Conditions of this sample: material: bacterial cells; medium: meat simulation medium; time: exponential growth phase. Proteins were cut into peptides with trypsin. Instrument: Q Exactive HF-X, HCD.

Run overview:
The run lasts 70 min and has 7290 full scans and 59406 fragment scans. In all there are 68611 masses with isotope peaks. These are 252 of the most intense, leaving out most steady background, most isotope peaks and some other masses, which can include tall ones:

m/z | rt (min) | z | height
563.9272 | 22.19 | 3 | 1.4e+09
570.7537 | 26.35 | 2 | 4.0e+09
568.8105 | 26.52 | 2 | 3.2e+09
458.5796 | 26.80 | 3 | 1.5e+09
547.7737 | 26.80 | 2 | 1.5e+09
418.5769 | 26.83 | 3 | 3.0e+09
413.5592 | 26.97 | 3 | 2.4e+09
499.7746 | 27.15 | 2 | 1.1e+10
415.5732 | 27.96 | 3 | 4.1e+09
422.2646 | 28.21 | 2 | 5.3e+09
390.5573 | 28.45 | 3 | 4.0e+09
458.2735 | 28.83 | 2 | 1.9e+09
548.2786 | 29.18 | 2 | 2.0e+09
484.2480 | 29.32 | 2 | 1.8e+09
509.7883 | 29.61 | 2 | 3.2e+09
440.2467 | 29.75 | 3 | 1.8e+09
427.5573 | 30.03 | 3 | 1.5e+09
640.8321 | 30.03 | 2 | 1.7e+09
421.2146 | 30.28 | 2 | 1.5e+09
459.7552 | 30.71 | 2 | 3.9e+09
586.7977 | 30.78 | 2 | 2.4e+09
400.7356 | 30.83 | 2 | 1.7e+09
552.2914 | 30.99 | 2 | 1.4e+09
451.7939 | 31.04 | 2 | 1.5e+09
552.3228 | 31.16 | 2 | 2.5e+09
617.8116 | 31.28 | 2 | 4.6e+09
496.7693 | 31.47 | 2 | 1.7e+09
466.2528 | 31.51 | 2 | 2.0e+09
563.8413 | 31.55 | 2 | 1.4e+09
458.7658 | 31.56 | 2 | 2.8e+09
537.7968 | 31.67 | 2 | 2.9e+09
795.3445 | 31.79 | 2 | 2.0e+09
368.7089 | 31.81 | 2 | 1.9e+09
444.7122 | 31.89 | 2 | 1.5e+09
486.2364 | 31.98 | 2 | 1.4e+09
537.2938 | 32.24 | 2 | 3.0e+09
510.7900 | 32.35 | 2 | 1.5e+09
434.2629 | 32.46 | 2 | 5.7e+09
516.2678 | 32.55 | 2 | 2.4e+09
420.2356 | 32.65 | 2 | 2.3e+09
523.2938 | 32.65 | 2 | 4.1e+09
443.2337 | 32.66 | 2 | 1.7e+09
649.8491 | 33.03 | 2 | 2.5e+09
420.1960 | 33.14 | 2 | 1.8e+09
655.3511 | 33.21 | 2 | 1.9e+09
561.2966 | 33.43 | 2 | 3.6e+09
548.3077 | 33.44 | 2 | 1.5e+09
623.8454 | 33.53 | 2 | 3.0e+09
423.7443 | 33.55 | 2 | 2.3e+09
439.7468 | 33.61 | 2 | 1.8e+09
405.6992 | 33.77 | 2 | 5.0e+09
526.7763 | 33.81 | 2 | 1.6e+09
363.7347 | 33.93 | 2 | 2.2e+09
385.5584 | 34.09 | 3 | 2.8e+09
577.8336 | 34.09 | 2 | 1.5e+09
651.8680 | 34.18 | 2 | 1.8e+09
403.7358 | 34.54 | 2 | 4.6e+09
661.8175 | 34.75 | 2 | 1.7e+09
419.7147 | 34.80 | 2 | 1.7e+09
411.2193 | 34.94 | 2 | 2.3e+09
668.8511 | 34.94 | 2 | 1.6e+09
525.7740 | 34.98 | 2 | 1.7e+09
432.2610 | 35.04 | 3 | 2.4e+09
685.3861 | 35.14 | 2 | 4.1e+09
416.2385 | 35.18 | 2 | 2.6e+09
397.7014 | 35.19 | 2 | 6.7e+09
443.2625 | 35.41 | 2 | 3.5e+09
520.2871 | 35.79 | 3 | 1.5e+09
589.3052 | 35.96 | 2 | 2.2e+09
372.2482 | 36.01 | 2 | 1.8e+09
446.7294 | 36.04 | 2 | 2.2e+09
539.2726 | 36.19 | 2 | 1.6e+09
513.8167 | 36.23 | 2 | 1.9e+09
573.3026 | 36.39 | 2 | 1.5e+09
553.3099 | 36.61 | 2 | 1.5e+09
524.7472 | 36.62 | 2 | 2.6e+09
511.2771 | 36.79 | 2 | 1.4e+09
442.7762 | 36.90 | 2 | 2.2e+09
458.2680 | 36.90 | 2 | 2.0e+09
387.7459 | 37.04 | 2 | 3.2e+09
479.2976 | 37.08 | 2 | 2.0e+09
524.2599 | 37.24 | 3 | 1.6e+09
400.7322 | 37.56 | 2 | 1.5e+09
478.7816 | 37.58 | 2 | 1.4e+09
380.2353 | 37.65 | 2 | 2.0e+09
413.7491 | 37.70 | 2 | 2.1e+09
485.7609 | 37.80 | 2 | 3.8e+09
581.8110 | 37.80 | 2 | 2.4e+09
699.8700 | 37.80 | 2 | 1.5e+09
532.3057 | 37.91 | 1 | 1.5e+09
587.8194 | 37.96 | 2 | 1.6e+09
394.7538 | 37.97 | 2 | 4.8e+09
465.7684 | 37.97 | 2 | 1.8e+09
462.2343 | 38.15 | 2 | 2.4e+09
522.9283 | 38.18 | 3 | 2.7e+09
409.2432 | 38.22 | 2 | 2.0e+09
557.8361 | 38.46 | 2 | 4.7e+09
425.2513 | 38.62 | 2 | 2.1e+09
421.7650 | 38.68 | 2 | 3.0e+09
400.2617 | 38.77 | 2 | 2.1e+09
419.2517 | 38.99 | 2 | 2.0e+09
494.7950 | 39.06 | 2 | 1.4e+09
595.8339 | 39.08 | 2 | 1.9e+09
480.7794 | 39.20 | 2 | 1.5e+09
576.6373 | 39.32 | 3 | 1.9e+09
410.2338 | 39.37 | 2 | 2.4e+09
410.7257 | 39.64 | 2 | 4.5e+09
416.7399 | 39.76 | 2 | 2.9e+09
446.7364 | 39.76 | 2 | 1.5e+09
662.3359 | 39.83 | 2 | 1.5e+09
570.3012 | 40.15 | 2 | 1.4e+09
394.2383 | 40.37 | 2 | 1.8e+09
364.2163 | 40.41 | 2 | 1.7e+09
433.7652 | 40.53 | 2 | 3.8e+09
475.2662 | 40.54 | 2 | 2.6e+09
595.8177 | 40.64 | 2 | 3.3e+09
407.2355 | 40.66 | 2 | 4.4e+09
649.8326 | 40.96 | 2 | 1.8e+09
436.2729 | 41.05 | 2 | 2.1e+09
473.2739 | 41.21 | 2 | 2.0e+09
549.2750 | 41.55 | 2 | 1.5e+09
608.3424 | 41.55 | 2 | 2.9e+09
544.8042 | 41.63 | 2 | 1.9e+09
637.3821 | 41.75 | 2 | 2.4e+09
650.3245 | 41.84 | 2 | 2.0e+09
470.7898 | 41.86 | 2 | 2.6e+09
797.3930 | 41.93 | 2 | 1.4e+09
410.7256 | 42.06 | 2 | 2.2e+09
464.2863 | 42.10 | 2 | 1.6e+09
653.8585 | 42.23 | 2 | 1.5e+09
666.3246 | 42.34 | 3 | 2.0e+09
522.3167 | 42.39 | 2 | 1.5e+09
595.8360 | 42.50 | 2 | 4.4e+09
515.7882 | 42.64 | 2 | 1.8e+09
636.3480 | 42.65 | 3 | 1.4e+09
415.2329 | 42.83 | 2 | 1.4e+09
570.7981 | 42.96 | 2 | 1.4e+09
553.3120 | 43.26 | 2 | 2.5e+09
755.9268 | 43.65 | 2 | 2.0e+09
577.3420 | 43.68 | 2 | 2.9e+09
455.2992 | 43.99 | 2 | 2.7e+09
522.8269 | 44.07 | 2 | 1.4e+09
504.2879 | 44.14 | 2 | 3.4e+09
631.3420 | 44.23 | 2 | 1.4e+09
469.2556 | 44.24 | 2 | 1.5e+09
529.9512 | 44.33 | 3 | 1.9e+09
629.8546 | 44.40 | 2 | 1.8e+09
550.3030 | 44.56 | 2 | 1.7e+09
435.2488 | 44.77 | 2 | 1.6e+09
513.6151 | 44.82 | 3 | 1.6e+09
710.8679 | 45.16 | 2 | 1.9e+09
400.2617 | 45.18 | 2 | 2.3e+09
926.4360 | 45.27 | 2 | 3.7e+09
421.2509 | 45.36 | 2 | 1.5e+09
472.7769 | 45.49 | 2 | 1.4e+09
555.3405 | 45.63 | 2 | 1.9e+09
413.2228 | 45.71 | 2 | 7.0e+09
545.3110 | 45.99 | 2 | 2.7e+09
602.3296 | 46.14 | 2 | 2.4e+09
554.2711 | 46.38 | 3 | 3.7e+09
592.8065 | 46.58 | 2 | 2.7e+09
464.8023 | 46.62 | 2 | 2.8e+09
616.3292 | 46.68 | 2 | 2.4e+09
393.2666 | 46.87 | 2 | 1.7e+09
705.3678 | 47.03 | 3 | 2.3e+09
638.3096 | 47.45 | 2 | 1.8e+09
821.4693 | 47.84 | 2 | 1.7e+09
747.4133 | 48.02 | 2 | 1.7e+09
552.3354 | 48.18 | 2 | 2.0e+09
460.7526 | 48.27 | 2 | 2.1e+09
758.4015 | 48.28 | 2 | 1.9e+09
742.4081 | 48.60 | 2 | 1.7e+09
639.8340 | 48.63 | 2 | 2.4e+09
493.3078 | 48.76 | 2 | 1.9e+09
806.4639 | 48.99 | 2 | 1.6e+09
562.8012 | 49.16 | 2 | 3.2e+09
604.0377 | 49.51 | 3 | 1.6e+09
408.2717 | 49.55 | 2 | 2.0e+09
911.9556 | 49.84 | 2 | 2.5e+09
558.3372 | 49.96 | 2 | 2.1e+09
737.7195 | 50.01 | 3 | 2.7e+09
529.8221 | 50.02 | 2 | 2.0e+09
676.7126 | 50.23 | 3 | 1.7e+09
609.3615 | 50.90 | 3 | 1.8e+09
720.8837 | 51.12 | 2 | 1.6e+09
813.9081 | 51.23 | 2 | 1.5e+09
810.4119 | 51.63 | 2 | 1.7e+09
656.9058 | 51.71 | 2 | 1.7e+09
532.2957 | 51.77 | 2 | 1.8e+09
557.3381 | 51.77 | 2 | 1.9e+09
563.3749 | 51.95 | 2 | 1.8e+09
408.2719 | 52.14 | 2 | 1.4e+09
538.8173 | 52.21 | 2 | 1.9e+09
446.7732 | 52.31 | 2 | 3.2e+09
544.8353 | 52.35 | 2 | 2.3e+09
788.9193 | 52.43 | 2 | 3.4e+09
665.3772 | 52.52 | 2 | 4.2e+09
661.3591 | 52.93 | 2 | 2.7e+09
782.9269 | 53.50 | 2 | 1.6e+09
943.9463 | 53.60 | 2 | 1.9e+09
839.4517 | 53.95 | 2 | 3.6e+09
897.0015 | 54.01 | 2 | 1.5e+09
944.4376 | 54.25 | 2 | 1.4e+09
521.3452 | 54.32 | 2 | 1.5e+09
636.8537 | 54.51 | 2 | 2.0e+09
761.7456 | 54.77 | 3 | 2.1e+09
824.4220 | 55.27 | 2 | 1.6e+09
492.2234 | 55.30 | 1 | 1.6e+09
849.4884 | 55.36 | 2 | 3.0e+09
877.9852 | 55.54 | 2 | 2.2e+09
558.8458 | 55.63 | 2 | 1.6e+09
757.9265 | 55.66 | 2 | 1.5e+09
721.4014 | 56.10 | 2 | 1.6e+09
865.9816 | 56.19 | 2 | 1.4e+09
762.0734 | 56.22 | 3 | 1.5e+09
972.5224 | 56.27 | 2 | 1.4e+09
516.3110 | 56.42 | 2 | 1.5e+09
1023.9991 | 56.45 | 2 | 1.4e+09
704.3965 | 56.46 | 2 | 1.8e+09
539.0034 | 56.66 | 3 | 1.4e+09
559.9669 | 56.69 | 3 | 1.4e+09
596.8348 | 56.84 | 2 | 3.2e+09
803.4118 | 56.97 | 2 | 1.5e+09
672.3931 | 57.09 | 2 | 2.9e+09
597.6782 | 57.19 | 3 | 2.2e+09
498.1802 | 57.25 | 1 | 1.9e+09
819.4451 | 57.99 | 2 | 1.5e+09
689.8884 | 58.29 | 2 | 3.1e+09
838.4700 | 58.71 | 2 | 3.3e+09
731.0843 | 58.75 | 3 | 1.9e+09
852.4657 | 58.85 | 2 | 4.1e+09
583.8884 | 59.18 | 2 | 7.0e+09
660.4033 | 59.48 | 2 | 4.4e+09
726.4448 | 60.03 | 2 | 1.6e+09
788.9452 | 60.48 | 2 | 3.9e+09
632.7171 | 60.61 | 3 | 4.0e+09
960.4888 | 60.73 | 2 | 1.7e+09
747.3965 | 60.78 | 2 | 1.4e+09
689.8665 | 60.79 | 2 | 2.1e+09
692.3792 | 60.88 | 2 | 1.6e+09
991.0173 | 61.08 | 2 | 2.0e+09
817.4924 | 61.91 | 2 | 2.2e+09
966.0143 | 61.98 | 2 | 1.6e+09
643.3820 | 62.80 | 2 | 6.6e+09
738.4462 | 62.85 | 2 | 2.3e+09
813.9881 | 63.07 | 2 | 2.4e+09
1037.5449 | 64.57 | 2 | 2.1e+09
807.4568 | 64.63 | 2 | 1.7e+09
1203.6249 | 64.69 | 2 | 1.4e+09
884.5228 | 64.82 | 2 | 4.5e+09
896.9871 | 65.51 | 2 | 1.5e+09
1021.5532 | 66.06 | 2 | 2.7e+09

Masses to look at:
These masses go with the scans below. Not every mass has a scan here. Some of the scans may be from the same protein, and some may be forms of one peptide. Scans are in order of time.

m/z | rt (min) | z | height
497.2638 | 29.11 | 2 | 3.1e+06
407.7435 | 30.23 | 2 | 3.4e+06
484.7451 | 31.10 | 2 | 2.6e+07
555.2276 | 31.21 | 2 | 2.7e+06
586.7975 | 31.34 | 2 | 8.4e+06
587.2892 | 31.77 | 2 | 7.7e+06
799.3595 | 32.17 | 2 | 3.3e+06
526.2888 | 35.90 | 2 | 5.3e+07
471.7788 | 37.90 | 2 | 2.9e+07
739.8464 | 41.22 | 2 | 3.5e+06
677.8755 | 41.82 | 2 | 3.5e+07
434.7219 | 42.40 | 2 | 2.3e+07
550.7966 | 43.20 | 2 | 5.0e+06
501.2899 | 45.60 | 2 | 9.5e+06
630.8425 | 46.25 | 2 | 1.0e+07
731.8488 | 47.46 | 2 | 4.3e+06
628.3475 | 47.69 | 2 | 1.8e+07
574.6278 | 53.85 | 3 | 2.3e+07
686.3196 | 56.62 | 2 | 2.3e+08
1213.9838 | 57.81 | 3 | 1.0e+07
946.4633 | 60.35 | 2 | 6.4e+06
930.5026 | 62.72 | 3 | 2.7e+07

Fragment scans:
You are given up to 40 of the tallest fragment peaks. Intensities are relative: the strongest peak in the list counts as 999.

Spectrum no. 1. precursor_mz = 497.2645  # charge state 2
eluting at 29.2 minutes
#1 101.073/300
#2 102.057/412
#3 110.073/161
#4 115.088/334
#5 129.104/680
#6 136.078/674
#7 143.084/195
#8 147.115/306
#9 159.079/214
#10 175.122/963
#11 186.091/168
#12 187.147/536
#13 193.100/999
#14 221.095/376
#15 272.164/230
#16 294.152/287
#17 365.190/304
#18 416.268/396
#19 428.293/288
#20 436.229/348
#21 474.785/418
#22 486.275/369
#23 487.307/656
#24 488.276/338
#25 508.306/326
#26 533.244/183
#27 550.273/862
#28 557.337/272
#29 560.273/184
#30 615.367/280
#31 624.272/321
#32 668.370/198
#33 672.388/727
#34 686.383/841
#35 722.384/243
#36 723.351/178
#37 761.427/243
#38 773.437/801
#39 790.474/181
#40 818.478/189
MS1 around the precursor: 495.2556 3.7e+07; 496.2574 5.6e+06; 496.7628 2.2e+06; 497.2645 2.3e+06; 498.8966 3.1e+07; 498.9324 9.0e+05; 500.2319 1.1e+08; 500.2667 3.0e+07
Candidate sequences:
1. GYTGQAGAIR (very strong, 99%)
Source protein: Small ribosomal subunit protein uS9 (rpsI, A0A1D2KUU8)
Fragment matches: imm Q (101.073); imm Y (136.078); y1+ (175.122); a2+ (193.100); b2+ (221.095); a3+ (294.152); y4+ (416.268); y5+ (487.307); y6+ (615.367); y7+ (672.388); y8+ (773.437)

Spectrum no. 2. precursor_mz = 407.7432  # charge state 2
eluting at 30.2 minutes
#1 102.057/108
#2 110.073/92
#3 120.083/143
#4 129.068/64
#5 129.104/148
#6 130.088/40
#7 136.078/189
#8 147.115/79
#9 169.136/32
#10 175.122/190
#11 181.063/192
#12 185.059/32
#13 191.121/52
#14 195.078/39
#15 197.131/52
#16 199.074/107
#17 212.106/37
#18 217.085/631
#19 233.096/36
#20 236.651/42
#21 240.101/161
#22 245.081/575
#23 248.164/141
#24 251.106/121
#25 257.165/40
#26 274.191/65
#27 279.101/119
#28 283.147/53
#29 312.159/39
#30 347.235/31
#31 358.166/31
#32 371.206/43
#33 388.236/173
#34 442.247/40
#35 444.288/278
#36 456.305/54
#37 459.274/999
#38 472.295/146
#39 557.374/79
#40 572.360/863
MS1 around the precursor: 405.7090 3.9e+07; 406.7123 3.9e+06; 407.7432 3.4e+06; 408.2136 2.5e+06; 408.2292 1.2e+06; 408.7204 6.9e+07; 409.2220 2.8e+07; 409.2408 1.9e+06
Candidate sequences:
1. EQLPVTK (strong, 90%)
Source protein: Alpha/beta hydrolase (CNY62_03750, A0A1D2JTM7)
Fragment matches: a1+ (102.057); y1-H2O+ (129.104); y1-NH3+ (130.088); y1+ (147.115); b2-H2O+ (240.101); y2+ (248.164); y3+ (347.235); y4+ (444.288); y5+ (557.374)

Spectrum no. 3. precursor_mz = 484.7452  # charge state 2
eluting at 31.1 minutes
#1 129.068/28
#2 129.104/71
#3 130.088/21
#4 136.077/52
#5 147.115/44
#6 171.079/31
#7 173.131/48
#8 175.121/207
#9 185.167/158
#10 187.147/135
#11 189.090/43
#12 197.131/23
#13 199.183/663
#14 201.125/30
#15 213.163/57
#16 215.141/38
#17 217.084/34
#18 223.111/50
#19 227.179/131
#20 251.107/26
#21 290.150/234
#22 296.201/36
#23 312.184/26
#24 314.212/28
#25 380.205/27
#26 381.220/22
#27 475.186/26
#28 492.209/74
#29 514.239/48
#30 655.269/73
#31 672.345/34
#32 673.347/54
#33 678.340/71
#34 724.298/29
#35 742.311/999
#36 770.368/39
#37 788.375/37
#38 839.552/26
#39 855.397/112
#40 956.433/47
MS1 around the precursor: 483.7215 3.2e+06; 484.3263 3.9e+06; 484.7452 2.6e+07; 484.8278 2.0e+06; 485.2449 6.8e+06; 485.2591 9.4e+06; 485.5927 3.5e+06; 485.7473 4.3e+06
Candidate sequences:
1. IISYSDDR (very strong, 99%)
Source protein: Putative peptidoglycan glycosyltransferase (Penicillin-binding protein) (BTBSAS_210019, A0A2X0QIQ3)
Fragment matches: imm Y (136.077); IS-CO internal (173.131); y1+ (175.121); a2+ (199.183); IS internal (201.125); SY-CO internal (223.111); b2+ (227.179); SY internal (251.107); y2+ (290.150); b3-H2O+ (296.201); b3+ (314.212); y4-NH3+ (475.186); y4+ (492.209); y6-H2O+ (724.298); y6+ (742.311); y7+ (855.397)

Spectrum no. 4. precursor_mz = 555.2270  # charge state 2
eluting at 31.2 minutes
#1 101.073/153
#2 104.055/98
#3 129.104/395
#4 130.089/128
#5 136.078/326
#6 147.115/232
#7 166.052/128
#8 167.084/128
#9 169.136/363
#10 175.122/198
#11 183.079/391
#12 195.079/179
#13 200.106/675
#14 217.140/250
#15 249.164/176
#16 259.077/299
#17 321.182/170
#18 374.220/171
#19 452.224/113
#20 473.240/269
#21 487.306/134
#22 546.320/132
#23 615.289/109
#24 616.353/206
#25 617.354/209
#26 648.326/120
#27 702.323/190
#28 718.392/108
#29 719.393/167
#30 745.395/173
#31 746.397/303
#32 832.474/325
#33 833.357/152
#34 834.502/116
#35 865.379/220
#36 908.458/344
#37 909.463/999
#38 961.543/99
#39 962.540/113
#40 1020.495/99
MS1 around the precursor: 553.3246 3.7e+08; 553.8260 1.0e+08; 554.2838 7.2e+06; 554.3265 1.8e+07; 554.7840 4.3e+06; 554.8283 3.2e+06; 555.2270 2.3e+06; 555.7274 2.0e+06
Candidate sequences:
1. EM(+15.99)MSYMSSK (very strong, 98%)
Source protein: Putative peptidoglycan glycosyltransferase (Penicillin-binding protein) (BTBSAS_210019, A0A2X0QIQ3)
Fragment matches: imm M (104.055); y1-H2O+ (129.104); y1-NH3+ (130.089); imm Y (136.078); y1+ (147.115); b2-H2O+ (259.077); y3+ (321.182); y4+ (452.224); y5+ (615.289); y6+ (702.323)

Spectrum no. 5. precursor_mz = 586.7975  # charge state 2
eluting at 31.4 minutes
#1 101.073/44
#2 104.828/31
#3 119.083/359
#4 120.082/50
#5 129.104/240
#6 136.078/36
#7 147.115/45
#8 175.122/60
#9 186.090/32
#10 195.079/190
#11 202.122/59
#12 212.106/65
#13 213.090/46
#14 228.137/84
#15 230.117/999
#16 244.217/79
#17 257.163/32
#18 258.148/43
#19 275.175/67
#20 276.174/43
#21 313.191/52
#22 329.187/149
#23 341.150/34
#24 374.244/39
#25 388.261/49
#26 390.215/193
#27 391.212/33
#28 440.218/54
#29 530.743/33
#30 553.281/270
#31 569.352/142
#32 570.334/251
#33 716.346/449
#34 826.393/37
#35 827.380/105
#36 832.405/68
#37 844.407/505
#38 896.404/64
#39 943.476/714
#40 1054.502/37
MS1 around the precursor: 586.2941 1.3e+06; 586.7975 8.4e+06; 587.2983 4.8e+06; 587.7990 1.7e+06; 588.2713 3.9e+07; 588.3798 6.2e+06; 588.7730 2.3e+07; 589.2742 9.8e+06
Candidate sequences:
1. TQVQYYGTGR (very strong, 99%)
Source protein: Small ribosomal subunit protein uS9 (rpsI, A0A1D2KUU8)
Fragment matches: imm Q (101.073); imm Y (136.078); y1+ (175.122); a2+ (202.122); b2-H2O+ (212.106); b2-NH3+ (213.090); QV internal (228.137); b2+ (230.117); b3+ (329.187); y4+ (390.215); b4-NH3+ (440.218); y5+ (553.281); y6+ (716.346); y7-H2O+ (826.393); y7-NH3+ (827.380); y7+ (844.407); y8+ (943.476); y9-NH3+ (1054.502)

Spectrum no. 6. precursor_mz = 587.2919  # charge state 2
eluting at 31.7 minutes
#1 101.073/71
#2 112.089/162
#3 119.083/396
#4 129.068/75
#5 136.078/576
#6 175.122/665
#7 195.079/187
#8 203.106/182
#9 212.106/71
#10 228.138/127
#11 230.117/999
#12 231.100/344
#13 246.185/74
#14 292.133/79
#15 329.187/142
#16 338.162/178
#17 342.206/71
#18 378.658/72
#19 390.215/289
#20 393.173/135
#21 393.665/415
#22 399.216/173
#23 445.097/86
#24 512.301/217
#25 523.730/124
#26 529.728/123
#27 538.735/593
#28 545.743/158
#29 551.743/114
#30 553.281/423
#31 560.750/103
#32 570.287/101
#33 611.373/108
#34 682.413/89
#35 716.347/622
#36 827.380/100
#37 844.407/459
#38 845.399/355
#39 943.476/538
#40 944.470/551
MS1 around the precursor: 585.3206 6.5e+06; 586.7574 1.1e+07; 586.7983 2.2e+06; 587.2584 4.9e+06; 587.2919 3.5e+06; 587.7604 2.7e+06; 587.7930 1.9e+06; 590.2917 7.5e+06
Candidate sequences:
1. TQVQYYGTGR as its M+1 isotope (moderate, 75%)
2. TQVQ(+0.98)YYGTGR (very weak, 15%)
Source protein: Small ribosomal subunit protein uS9 (rpsI, A0A1D2KUU8)
Fragment matches, taking the likeliest candidate: imm Q (101.073); imm R-NH3 (112.089); imm Y (136.078); y1+ (175.122); b2-H2O+ (212.106); QV internal (228.138); b2+ (230.117); QY internal (292.133); b3+ (329.187); y4+ (390.215); y5+ (553.281); y6+ (716.347); y7-NH3+ (827.380); y7+ (844.407); y8+ (943.476)

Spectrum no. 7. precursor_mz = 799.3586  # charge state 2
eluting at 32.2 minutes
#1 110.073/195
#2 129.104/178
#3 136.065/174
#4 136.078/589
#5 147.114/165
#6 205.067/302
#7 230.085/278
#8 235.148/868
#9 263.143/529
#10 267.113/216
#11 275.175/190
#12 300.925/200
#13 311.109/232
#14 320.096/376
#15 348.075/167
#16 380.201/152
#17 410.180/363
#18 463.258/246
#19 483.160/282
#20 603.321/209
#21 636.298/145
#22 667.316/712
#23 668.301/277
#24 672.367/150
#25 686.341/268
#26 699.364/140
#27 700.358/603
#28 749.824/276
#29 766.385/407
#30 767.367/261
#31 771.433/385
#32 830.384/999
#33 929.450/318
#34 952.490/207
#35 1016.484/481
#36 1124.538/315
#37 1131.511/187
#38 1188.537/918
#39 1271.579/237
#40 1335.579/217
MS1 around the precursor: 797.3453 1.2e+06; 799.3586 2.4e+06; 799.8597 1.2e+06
Candidate sequences:
1. VYM(+15.99)GDSVYGM(+15.99)STGAK (very strong, 99%)
Source protein: Putative peptidoglycan glycosyltransferase (Penicillin-binding protein) (BTBSAS_210019, A0A2X0QIQ3)
Fragment matches: y1-H2O+ (129.104); imm Y (136.078); y1+ (147.114); M(+15.99)G internal (205.067); a2+ (235.148); b2+ (263.143); y3+ (275.175); YM(+15.99) internal (311.109); M(+15.99)GD internal (320.096); b3+ (410.180); y5+ (463.258); YM(+15.99)GD internal (483.160); y7-CH4SO+ (603.321); y7+ (667.316); y14++ (749.824); y8-CH4SO+ (766.385); y8+ (830.384); y9+ (929.450); y10-CH4SO+ (952.490); y10+ (1016.484); y12-CH4SO+ (1124.538); y11+ (1131.511); y12+ (1188.537); y13-CH4SO+ (1271.579); y13+ (1335.579)

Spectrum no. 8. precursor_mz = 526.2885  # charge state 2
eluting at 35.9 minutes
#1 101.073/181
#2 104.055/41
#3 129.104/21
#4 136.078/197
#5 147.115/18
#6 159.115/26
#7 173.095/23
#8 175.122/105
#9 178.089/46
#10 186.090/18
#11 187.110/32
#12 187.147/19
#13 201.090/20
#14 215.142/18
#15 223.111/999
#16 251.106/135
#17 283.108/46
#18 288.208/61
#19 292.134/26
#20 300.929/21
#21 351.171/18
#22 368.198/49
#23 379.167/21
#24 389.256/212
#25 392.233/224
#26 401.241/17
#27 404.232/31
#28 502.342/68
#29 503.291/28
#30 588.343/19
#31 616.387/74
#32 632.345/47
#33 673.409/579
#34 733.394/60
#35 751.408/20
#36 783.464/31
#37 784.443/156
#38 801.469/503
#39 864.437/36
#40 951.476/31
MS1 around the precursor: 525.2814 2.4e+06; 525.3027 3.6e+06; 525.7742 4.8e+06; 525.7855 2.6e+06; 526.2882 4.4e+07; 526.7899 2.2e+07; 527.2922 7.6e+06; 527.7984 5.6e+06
Candidate sequences:
1. SYQGNITIR (very strong, 99%)
Source protein: Putative peptidoglycan glycosyltransferase (Penicillin-binding protein) (BTBSAS_210019, A0A2X0QIQ3)
Fragment matches: imm Q (101.073); imm Y (136.078); y1+ (175.122); QG internal (186.090); IT-CO internal (187.147); IT internal (215.142); a2+ (223.111); b2+ (251.106); y2+ (288.208); YQ internal (292.134); a3+ (351.171); b3+ (379.167); y3+ (389.256); y7-H2O++ (392.233); y7++ (401.241); y4+ (502.342); y5+ (616.387); y6+ (673.409); y7-H2O+ (783.464); y7-NH3+ (784.443); y7+ (801.469)
Further peaks fit a co-eluting peptide: VSMTEVAGTR/2 at m/z 525.78, with b2+ (187.110); y4+ (404.232); y6+ (632.345); y7+ (733.394); y8+ (864.437); y9+ (951.476)

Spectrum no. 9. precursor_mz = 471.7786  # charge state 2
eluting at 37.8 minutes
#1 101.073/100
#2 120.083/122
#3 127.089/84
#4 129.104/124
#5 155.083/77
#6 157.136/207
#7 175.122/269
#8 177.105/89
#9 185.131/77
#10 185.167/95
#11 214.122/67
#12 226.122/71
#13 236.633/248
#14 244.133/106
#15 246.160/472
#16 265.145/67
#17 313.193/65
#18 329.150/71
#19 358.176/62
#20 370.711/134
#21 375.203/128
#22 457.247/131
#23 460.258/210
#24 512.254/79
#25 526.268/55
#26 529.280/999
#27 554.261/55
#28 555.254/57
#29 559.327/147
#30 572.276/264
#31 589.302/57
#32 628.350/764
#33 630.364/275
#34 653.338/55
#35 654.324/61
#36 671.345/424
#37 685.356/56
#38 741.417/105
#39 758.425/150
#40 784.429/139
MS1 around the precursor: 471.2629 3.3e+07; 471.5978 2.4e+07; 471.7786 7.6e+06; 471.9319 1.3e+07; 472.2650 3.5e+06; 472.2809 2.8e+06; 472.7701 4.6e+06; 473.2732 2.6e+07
Candidate sequences:
1. ALQAVGLDR (very strong, 99%)
Source protein: Putative peptidoglycan glycosyltransferase (Penicillin-binding protein) (BTBSAS_210019, A0A2X0QIQ3)
Fragment matches: imm Q (101.073); a2+ (157.136); y1+ (175.122); b2+ (185.131); b3+ (313.193); y7-H2O++ (370.711); y4+ (460.258); y5+ (559.327); y6+ (630.364); y7+ (758.425)
Further peaks fit a co-eluting peptide: DKNVDVIVGPEAR/3 at m/z 471.26, with b2+ (244.133); y2+ (246.160); b3+ (358.176); y3+ (375.203); b4+ (457.247); y5+ (529.280); b5+ (572.276); y6+ (628.350); b6+ (671.345); b7+ (784.429)

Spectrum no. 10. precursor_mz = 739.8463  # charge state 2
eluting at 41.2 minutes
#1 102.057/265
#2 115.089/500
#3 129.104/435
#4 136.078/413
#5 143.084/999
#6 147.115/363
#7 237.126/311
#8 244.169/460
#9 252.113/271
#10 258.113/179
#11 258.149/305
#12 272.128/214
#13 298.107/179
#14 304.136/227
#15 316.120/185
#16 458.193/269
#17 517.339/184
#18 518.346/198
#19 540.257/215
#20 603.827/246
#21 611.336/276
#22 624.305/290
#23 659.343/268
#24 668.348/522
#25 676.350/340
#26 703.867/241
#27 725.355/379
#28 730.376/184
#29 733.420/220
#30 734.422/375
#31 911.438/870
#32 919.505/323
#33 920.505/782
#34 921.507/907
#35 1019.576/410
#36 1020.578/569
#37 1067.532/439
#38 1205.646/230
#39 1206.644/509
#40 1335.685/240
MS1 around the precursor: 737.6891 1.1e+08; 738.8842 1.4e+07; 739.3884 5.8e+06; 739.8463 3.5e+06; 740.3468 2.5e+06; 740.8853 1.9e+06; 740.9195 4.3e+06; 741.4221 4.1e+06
Candidate sequences:
1. YTM(+15.99)GVWTGYEQK (strong, 90%)
Source protein: Putative peptidoglycan glycosyltransferase (Penicillin-binding protein) (BTBSAS_210019, A0A2X0QIQ3)
Fragment matches: imm E (102.057); y1-H2O+ (129.104); imm Y (136.078); y1+ (147.115); a2+ (237.126); y2-NH3+ (258.149); M(+15.99)GV internal (304.136); y5+ (624.305); y6+ (725.355); y7+ (911.438); y9+ (1067.532)
Further peaks fit a co-eluting peptide: AAEGEVWTDLKEK/2 at m/z 738.38, with b2+ (143.084); b3+ (272.128); b5+ (458.193); y4+ (517.339); y6+ (733.420); y7+ (919.505)

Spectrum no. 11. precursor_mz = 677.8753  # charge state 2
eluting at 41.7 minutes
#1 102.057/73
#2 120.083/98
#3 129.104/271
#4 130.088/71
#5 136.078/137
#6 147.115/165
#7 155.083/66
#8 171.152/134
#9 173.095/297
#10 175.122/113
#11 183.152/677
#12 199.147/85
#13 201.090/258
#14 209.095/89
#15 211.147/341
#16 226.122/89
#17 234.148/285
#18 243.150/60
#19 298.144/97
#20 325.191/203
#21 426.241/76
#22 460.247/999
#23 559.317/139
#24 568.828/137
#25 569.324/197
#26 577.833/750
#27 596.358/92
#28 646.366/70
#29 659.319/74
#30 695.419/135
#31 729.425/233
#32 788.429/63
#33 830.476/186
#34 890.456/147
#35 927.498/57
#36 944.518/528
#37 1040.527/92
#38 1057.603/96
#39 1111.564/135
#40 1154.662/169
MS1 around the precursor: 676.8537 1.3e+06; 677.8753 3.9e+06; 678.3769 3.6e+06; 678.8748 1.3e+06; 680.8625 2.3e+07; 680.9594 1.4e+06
Candidate sequences:
1. AEPINTGLVPESK (very strong, 99%)
Source protein: Putative peptidoglycan glycosyltransferase (Penicillin-binding protein) (BTBSAS_210019, A0A2X0QIQ3)
Fragment matches: imm E (102.057); y1-H2O+ (129.104); y1-NH3+ (130.088); y1+ (147.115); a2+ (173.095); PI-CO internal (183.152); b2+ (201.090); PI internal (211.147); y2+ (234.148); b3+ (298.144); PIN internal (325.191); PINT internal (426.241); y4+ (460.247); y5+ (559.317); y11-H2O++ (568.828); y11-NH3++ (569.324); y11++ (577.833); y7+ (729.425); y8+ (830.476); y9-NH3+ (927.498); y9+ (944.518); y10+ (1057.603); y11+ (1154.662)

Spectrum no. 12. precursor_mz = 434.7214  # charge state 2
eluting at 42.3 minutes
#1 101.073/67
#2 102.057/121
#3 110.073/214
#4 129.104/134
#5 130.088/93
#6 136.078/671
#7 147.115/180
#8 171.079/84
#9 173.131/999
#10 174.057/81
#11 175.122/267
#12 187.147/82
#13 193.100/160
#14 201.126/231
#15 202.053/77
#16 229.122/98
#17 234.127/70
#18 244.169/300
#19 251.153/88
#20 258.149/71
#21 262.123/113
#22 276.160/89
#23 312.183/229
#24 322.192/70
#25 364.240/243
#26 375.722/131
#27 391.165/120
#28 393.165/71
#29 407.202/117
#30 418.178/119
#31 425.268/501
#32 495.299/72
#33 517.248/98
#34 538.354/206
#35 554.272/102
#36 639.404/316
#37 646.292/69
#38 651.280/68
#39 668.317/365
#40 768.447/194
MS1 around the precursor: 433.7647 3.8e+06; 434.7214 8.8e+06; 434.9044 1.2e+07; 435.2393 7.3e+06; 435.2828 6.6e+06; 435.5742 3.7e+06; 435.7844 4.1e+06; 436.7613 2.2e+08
Candidate sequences:
1. SLNFMEK (very strong, 99%)
Source protein: Putative peptidoglycan glycosyltransferase (Penicillin-binding protein) (BTBSAS_210019, A0A2X0QIQ3)
Fragment matches: imm E (102.057); y1-H2O+ (129.104); y1-NH3+ (130.088); y1+ (147.115); a2+ (173.131); b2+ (201.126); y2-H2O+ (258.149); y2+ (276.160); NFM internal (393.165); y3+ (407.202); y4+ (554.272); y5+ (668.317)

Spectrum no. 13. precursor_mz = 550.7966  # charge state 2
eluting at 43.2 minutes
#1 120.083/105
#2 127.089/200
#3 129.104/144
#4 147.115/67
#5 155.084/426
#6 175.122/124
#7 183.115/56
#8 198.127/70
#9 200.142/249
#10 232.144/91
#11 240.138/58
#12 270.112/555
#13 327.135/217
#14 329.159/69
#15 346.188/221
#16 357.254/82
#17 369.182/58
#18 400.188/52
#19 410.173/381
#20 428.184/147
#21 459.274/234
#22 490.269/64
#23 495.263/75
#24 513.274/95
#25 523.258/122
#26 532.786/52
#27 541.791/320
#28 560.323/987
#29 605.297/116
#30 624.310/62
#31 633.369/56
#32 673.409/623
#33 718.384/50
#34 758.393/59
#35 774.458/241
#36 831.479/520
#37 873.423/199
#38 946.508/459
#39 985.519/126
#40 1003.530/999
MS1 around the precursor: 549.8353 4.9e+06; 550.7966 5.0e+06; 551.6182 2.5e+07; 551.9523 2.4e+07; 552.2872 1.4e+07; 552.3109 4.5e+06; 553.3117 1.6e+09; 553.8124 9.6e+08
Candidate sequences:
1. PGDGTITINGR (very strong, 99%)
Source protein: Small ribosomal subunit protein uS9 (rpsI, A0A1D2KUU8)
Fragment matches: a2+ (127.089); b2+ (155.084); y1+ (175.122); y2+ (232.144); b3+ (270.112); b4+ (327.135); y3-NH3+ (329.159); y3+ (346.188); a5+ (400.188); b5-H2O+ (410.173); b5+ (428.184); y4+ (459.274); b6-H2O+ (523.258); prec-H2O++ (541.791); y5+ (560.323); b7-H2O+ (624.310); y6+ (673.409); y7+ (774.458); y8+ (831.479); y9+ (946.508); y10-H2O+ (985.519); y10+ (1003.530)

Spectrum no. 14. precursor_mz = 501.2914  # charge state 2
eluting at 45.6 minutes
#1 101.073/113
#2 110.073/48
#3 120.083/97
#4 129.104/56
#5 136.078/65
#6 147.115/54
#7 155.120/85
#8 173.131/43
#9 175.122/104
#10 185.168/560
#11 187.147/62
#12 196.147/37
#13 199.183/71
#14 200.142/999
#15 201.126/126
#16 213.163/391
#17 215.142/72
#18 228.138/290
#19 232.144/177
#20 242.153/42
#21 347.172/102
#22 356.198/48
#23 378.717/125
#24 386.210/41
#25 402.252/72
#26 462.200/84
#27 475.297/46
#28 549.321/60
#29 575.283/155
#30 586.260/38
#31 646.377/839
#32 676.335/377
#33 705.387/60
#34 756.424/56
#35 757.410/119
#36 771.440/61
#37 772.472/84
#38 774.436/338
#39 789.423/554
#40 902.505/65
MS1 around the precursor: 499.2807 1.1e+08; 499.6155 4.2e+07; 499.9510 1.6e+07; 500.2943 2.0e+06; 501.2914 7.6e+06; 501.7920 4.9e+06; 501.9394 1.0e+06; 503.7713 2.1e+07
Candidate sequences:
1. VLLTLDDGR (very strong, 99%)
Source protein: 2-C-methyl-D-erythritol 4-phosphate cytidylyltransferase (ispD, A0A2X0S7J0)
Fragment matches: y1+ (175.122); a2+ (185.168); b2+ (213.163); y2+ (232.144); y3+ (347.172); y7-H2O++ (386.210); y4+ (462.200); y5+ (575.283); y6+ (676.335); y7+ (789.423); y8+ (902.505)

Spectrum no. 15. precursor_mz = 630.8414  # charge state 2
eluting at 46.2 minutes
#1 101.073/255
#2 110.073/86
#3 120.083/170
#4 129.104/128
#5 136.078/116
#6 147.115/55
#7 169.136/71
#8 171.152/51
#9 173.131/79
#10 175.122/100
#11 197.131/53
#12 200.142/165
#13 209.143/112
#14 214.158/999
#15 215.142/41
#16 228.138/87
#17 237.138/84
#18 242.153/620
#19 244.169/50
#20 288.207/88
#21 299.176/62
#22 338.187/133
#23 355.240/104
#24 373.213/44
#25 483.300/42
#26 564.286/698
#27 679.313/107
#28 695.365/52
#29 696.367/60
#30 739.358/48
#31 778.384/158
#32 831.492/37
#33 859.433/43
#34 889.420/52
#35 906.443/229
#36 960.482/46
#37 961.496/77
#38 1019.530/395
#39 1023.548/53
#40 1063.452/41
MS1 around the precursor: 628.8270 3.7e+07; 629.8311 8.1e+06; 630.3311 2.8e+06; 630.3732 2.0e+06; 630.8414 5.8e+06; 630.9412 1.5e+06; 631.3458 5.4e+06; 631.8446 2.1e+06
Candidate sequences:
1. (+57.02)-ALLQVDPEYR (moderate, 70%)
Source protein: Small ribosomal subunit protein uS9 (rpsI, A0A1D2KUU8), if the peptide is right
Fragment matches: a1+ (101.073); imm Y (136.078); y1+ (175.122); QV-CO internal (200.142); a2+ (214.158); QV internal (228.138); b2+ (242.153); y2+ (338.187); b3+ (355.240); b4+ (483.300); y4+ (564.286); y5+ (679.313); y6+ (778.384); y7-NH3+ (889.420); y7+ (906.443); y8+ (1019.530)

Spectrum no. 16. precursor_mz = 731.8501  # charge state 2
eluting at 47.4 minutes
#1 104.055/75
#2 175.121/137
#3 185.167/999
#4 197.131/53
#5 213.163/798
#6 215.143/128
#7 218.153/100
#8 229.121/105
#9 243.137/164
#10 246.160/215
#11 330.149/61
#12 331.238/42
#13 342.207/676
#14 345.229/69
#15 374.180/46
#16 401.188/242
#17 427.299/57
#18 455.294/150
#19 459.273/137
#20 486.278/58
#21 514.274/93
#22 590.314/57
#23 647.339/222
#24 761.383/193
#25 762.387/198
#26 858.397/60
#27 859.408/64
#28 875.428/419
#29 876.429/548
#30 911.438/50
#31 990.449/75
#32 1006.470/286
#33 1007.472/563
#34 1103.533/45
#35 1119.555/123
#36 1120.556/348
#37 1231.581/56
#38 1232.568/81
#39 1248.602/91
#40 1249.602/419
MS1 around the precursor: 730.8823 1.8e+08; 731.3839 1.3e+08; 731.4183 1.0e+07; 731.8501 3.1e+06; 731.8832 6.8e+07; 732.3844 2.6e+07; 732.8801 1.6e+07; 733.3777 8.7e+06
Candidate sequences:
1. YTMGVWTGYEQK (weak, 60%)
Source protein: Putative peptidoglycan glycosyltransferase (Penicillin-binding protein) (BTBSAS_210019, A0A2X0QIQ3), if the peptide is right
Fragment matches: imm M (104.055); y7+ (911.438)

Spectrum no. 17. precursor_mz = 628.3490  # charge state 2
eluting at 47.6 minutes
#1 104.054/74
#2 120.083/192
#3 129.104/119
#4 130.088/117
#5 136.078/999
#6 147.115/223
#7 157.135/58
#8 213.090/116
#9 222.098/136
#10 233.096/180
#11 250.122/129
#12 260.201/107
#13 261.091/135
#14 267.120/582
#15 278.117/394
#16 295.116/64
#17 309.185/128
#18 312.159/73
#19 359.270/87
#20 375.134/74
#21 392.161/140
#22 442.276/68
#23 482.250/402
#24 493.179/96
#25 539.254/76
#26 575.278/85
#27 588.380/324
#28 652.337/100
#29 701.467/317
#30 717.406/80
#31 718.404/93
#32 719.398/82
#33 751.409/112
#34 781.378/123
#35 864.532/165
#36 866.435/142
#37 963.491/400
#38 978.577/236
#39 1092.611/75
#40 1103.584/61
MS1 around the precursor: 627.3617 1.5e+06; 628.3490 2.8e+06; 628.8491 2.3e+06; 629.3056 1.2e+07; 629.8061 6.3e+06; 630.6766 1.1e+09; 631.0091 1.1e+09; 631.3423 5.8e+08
Candidate sequences:
1. YNNYITQVIK (very strong, 99%)
Source protein: Putative peptidoglycan glycosyltransferase (Penicillin-binding protein) (BTBSAS_210019, A0A2X0QIQ3)
Fragment matches: y1-H2O+ (129.104); y1-NH3+ (130.088); imm Y (136.078); y1+ (147.115); a2+ (250.122); y2+ (260.201); b2-NH3+ (261.091); b2+ (278.117); y3+ (359.270); b3-NH3+ (375.134); b3+ (392.161); ITQV internal (442.276); y5+ (588.380); y6+ (701.467); y7+ (864.532); y8+ (978.577); y9+ (1092.611)
Further peaks fit a co-eluting peptide: MYPDVLNYDK/2 at m/z 629.30, with b2+ (295.116); y4+ (539.254); y5+ (652.337); y6+ (751.409); y7+ (866.435); y8+ (963.491)

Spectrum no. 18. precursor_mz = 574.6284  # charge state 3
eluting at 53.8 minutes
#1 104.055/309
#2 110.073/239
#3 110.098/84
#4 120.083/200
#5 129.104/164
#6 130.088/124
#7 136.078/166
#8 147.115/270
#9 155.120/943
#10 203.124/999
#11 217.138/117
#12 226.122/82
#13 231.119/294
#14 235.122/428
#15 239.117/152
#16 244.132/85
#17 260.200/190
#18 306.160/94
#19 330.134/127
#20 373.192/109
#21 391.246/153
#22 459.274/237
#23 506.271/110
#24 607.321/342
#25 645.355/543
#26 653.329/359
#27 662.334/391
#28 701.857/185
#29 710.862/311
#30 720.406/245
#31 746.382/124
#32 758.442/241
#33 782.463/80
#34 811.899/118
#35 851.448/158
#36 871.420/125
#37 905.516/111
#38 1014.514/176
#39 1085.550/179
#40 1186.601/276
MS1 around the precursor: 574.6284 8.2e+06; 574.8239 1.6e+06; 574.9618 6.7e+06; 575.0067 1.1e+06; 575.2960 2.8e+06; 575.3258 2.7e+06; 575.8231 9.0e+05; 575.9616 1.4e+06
Candidate sequences:
1. VMAPHTAYMITDMLK (very strong, 99%)
Source protein: Putative peptidoglycan glycosyltransferase (Penicillin-binding protein) (BTBSAS_210019, A0A2X0QIQ3)
Fragment matches: imm M (104.055); imm H (110.073); y1-H2O+ (129.104); y1-NH3+ (130.088); imm Y (136.078); y1+ (147.115); a2+ (203.124); b2+ (231.119); PH internal (235.122); HT internal (239.117); y2+ (260.200); APH internal (306.160); y3+ (391.246); y4+ (506.271); y5+ (607.321); y11-H2O++ (653.329); y11++ (662.334); y12-H2O++ (701.857); y12++ (710.862); y6+ (720.406); y13++ (746.382); y14++ (811.899); y7+ (851.448); b8+ (871.420); y8+ (1014.514); y9+ (1085.550); y10+ (1186.601)
Further peaks fit a co-eluting peptide: AATFIWGAGVR/2 at m/z 574.82, with b3+ (244.132); y5+ (459.274); y6+ (645.355); y7+ (758.442); y8+ (905.516)

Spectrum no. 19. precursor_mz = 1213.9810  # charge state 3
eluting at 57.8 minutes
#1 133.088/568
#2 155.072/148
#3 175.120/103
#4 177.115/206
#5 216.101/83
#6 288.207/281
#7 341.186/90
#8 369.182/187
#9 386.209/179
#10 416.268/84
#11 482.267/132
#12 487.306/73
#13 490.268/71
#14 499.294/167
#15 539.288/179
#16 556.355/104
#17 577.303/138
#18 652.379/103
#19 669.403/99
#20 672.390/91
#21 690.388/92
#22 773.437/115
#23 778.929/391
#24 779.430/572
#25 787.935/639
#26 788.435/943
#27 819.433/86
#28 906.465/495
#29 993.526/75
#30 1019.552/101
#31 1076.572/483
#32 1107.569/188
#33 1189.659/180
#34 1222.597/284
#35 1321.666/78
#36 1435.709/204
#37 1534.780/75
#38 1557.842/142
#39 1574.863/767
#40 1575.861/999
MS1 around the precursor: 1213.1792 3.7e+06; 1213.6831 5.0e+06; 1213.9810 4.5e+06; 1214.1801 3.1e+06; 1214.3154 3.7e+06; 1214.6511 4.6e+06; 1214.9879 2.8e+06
Candidate sequences:
1. SVIKQPLTLTETVGNYNVFVNVDGGGYTGQAGAIR as its M+1 isotope (weak, 40%)
2. SVIKQPLTLTETVGNYN(+0.98)VFVNVDGGGYTGQAGAIR (very weak, 25%)
3. SVIKQPLTLTETVGN(+0.98)YNVFVNVDGGGYTGQAGAIR (very weak, 20%)
Source protein: Small ribosomal subunit protein uS9 (rpsI, A0A1D2KUU8)
Fragment matches, taking the likeliest candidate: y1+ (175.120); y2+ (288.207); y4+ (416.268); y5+ (487.306); b5+ (556.355); y7+ (672.390); y8+ (773.437); y10+ (993.526); y12+ (1107.569); y13+ (1222.597); y14+ (1321.666); y15+ (1435.709); y16+ (1534.780)

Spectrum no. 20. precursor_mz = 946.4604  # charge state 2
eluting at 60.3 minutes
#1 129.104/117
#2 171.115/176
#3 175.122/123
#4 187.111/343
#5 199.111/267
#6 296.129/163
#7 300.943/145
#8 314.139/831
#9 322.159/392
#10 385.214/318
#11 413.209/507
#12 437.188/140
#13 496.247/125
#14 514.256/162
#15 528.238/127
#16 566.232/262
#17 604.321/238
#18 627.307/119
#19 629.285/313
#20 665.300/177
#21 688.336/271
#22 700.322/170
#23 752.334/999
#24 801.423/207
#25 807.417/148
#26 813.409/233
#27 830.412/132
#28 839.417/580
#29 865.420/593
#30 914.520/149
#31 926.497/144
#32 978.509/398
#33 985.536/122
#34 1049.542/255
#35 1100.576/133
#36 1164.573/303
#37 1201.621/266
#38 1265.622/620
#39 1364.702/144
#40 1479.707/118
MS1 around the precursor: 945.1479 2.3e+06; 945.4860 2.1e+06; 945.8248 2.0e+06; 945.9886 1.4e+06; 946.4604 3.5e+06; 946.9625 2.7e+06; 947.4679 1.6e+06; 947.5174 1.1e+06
Candidate sequences:
1. DVPTDVTDALISVEDM(+15.99)R (strong, 90%)
Source protein: Putative peptidoglycan glycosyltransferase (Penicillin-binding protein) (BTBSAS_210019, A0A2X0QIQ3)
Fragment matches: PT-CO internal (171.115); y1+ (175.122); a2+ (187.111); PT internal (199.111); PTD-H2O internal (296.129); PTD internal (314.139); y2+ (322.159); a4+ (385.214); b4+ (413.209); y3+ (437.188); PTDVT internal (514.256); b5+ (528.238); y4+ (566.232); b6+ (627.307); PTDVTD internal (629.285); y5+ (665.300); y6-CH4SO+ (688.336); y6+ (752.334); y7-CH4SO+ (801.423); y15-CH4SO++ (807.417); y15-H2O++ (830.412); y15++ (839.417); y7+ (865.420); y8+ (978.509); y9+ (1049.542); y10-CH4SO+ (1100.576); y10+ (1164.573); y11-CH4SO+ (1201.621); y11+ (1265.622); y12+ (1364.702); y13+ (1479.707)

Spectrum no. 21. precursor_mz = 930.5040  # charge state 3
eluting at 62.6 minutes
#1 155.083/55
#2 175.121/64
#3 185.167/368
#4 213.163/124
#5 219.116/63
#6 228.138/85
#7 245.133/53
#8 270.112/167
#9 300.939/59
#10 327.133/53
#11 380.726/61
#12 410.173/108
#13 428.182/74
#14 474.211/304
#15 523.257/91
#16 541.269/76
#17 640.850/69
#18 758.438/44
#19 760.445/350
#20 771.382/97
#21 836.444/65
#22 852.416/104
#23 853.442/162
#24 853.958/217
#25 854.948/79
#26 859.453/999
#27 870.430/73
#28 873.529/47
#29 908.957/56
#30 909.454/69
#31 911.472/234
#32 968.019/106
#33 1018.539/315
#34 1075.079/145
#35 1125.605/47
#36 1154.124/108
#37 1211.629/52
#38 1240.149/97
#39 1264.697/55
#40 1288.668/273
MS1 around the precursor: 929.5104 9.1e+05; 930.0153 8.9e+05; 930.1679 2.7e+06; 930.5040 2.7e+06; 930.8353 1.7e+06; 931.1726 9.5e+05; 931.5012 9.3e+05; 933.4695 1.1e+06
Candidate sequences:
1. LVPGDGTITIN(+0.98)GRDVENYIPFEVLR as its M+1 isotope (strong, 90%)
Source protein: Small ribosomal subunit protein uS9 (rpsI, A0A1D2KUU8)
Fragment matches: PG internal (155.083); y1+ (175.121); a2+ (185.167); b2+ (213.163); PF internal (245.133); PGD internal (270.112); PGDG internal (327.133); y6++ (380.726); PGDGT internal (428.182); PGDGTI internal (541.269); y6+ (760.445); y14++ (853.958); y23+++ (859.453); y7+ (873.529); y15++ (911.472); y16++ (968.019); y17++ (1018.539); y18++ (1075.079); y19++ (1125.605); y20++ (1154.124); y21++ (1211.629); y22++ (1240.149); y23++ (1288.668)

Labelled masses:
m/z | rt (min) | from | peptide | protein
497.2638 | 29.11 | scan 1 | GYTGQAGAIR | rpsI
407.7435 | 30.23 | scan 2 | EQLPVTK | Alpha/beta hydrolase (A0A1D2JTM7)
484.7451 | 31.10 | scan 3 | IISYSDDR | Putative peptidoglycan glycosyltransferase (Penicillin-binding protein) (A0A2X0QIQ3)
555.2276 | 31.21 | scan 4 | EM(+15.99)MSYMSSK | Putative peptidoglycan glycosyltransferase (Penicillin-binding protein) (A0A2X0QIQ3)
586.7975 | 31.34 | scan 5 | TQVQYYGTGR | rpsI
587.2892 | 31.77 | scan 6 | TQVQYYGTGR as its M+1 isotope (modification uncertain) | rpsI
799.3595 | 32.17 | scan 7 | VYM(+15.99)GDSVYGM(+15.99)STGAK | Putative peptidoglycan glycosyltransferase (Penicillin-binding protein) (A0A2X0QIQ3)
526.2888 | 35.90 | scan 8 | SYQGNITIR | Putative peptidoglycan glycosyltransferase (Penicillin-binding protein) (A0A2X0QIQ3)
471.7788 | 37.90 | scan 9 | ALQAVGLDR | Putative peptidoglycan glycosyltransferase (Penicillin-binding protein) (A0A2X0QIQ3)
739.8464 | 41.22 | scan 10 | YTM(+15.99)GVWTGYEQK | Putative peptidoglycan glycosyltransferase (Penicillin-binding protein) (A0A2X0QIQ3)
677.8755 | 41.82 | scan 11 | AEPINTGLVPESK | Putative peptidoglycan glycosyltransferase (Penicillin-binding protein) (A0A2X0QIQ3)
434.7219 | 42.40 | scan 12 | SLNFMEK | Putative peptidoglycan glycosyltransferase (Penicillin-binding protein) (A0A2X0QIQ3)
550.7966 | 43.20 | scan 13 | PGDGTITINGR | rpsI
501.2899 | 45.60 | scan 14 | VLLTLDDGR | ispD
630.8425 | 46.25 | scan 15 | (+57.02)-ALLQVDPEYR (uncertain) | rpsI, if the peptide is right
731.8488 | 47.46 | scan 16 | YTMGVWTGYEQK (uncertain) | Putative peptidoglycan glycosyltransferase (Penicillin-binding protein) (A0A2X0QIQ3), if the peptide is right
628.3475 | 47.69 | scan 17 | YNNYITQVIK | Putative peptidoglycan glycosyltransferase (Penicillin-binding protein) (A0A2X0QIQ3)
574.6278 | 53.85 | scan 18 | VMAPHTAYMITDMLK | Putative peptidoglycan glycosyltransferase (Penicillin-binding protein) (A0A2X0QIQ3)
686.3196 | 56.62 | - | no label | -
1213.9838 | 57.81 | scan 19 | SVIKQPLTLTETVGNYNVFVNVDGGGYTGQAGAIR as its M+1 isotope (uncertain) | rpsI
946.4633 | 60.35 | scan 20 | DVPTDVTDALISVEDM(+15.99)R | Putative peptidoglycan glycosyltransferase (Penicillin-binding protein) (A0A2X0QIQ3)
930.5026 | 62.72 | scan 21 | LVPGDGTITIN(+0.98)GRDVENYIPFEVLR as its M+1 isotope | rpsI

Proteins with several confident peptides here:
- Scans 1, 5, 6, 13, 19 and 21: 5 peptides of Small ribosomal subunit protein uS9 (rpsI, A0A1D2KUU8). These scans cover residues 2-11 and 21-80 of its 130 residues. Scan 15 may belong here too.
- Scans 3, 4, 7, 8, 9, 10, 11, 12, 17, 18 and 20: 11 peptides of Putative peptidoglycan glycosyltransferase (Penicillin-binding protein) (BTBSAS_210019, A0A2X0QIQ3). These scans cover residues 106-122, 201-215, 279-291, 304-313, 351-358, 445-453, 467-482, 548-562, 617-628 and 646-654 of its 797 residues. Scan 16 may belong here too.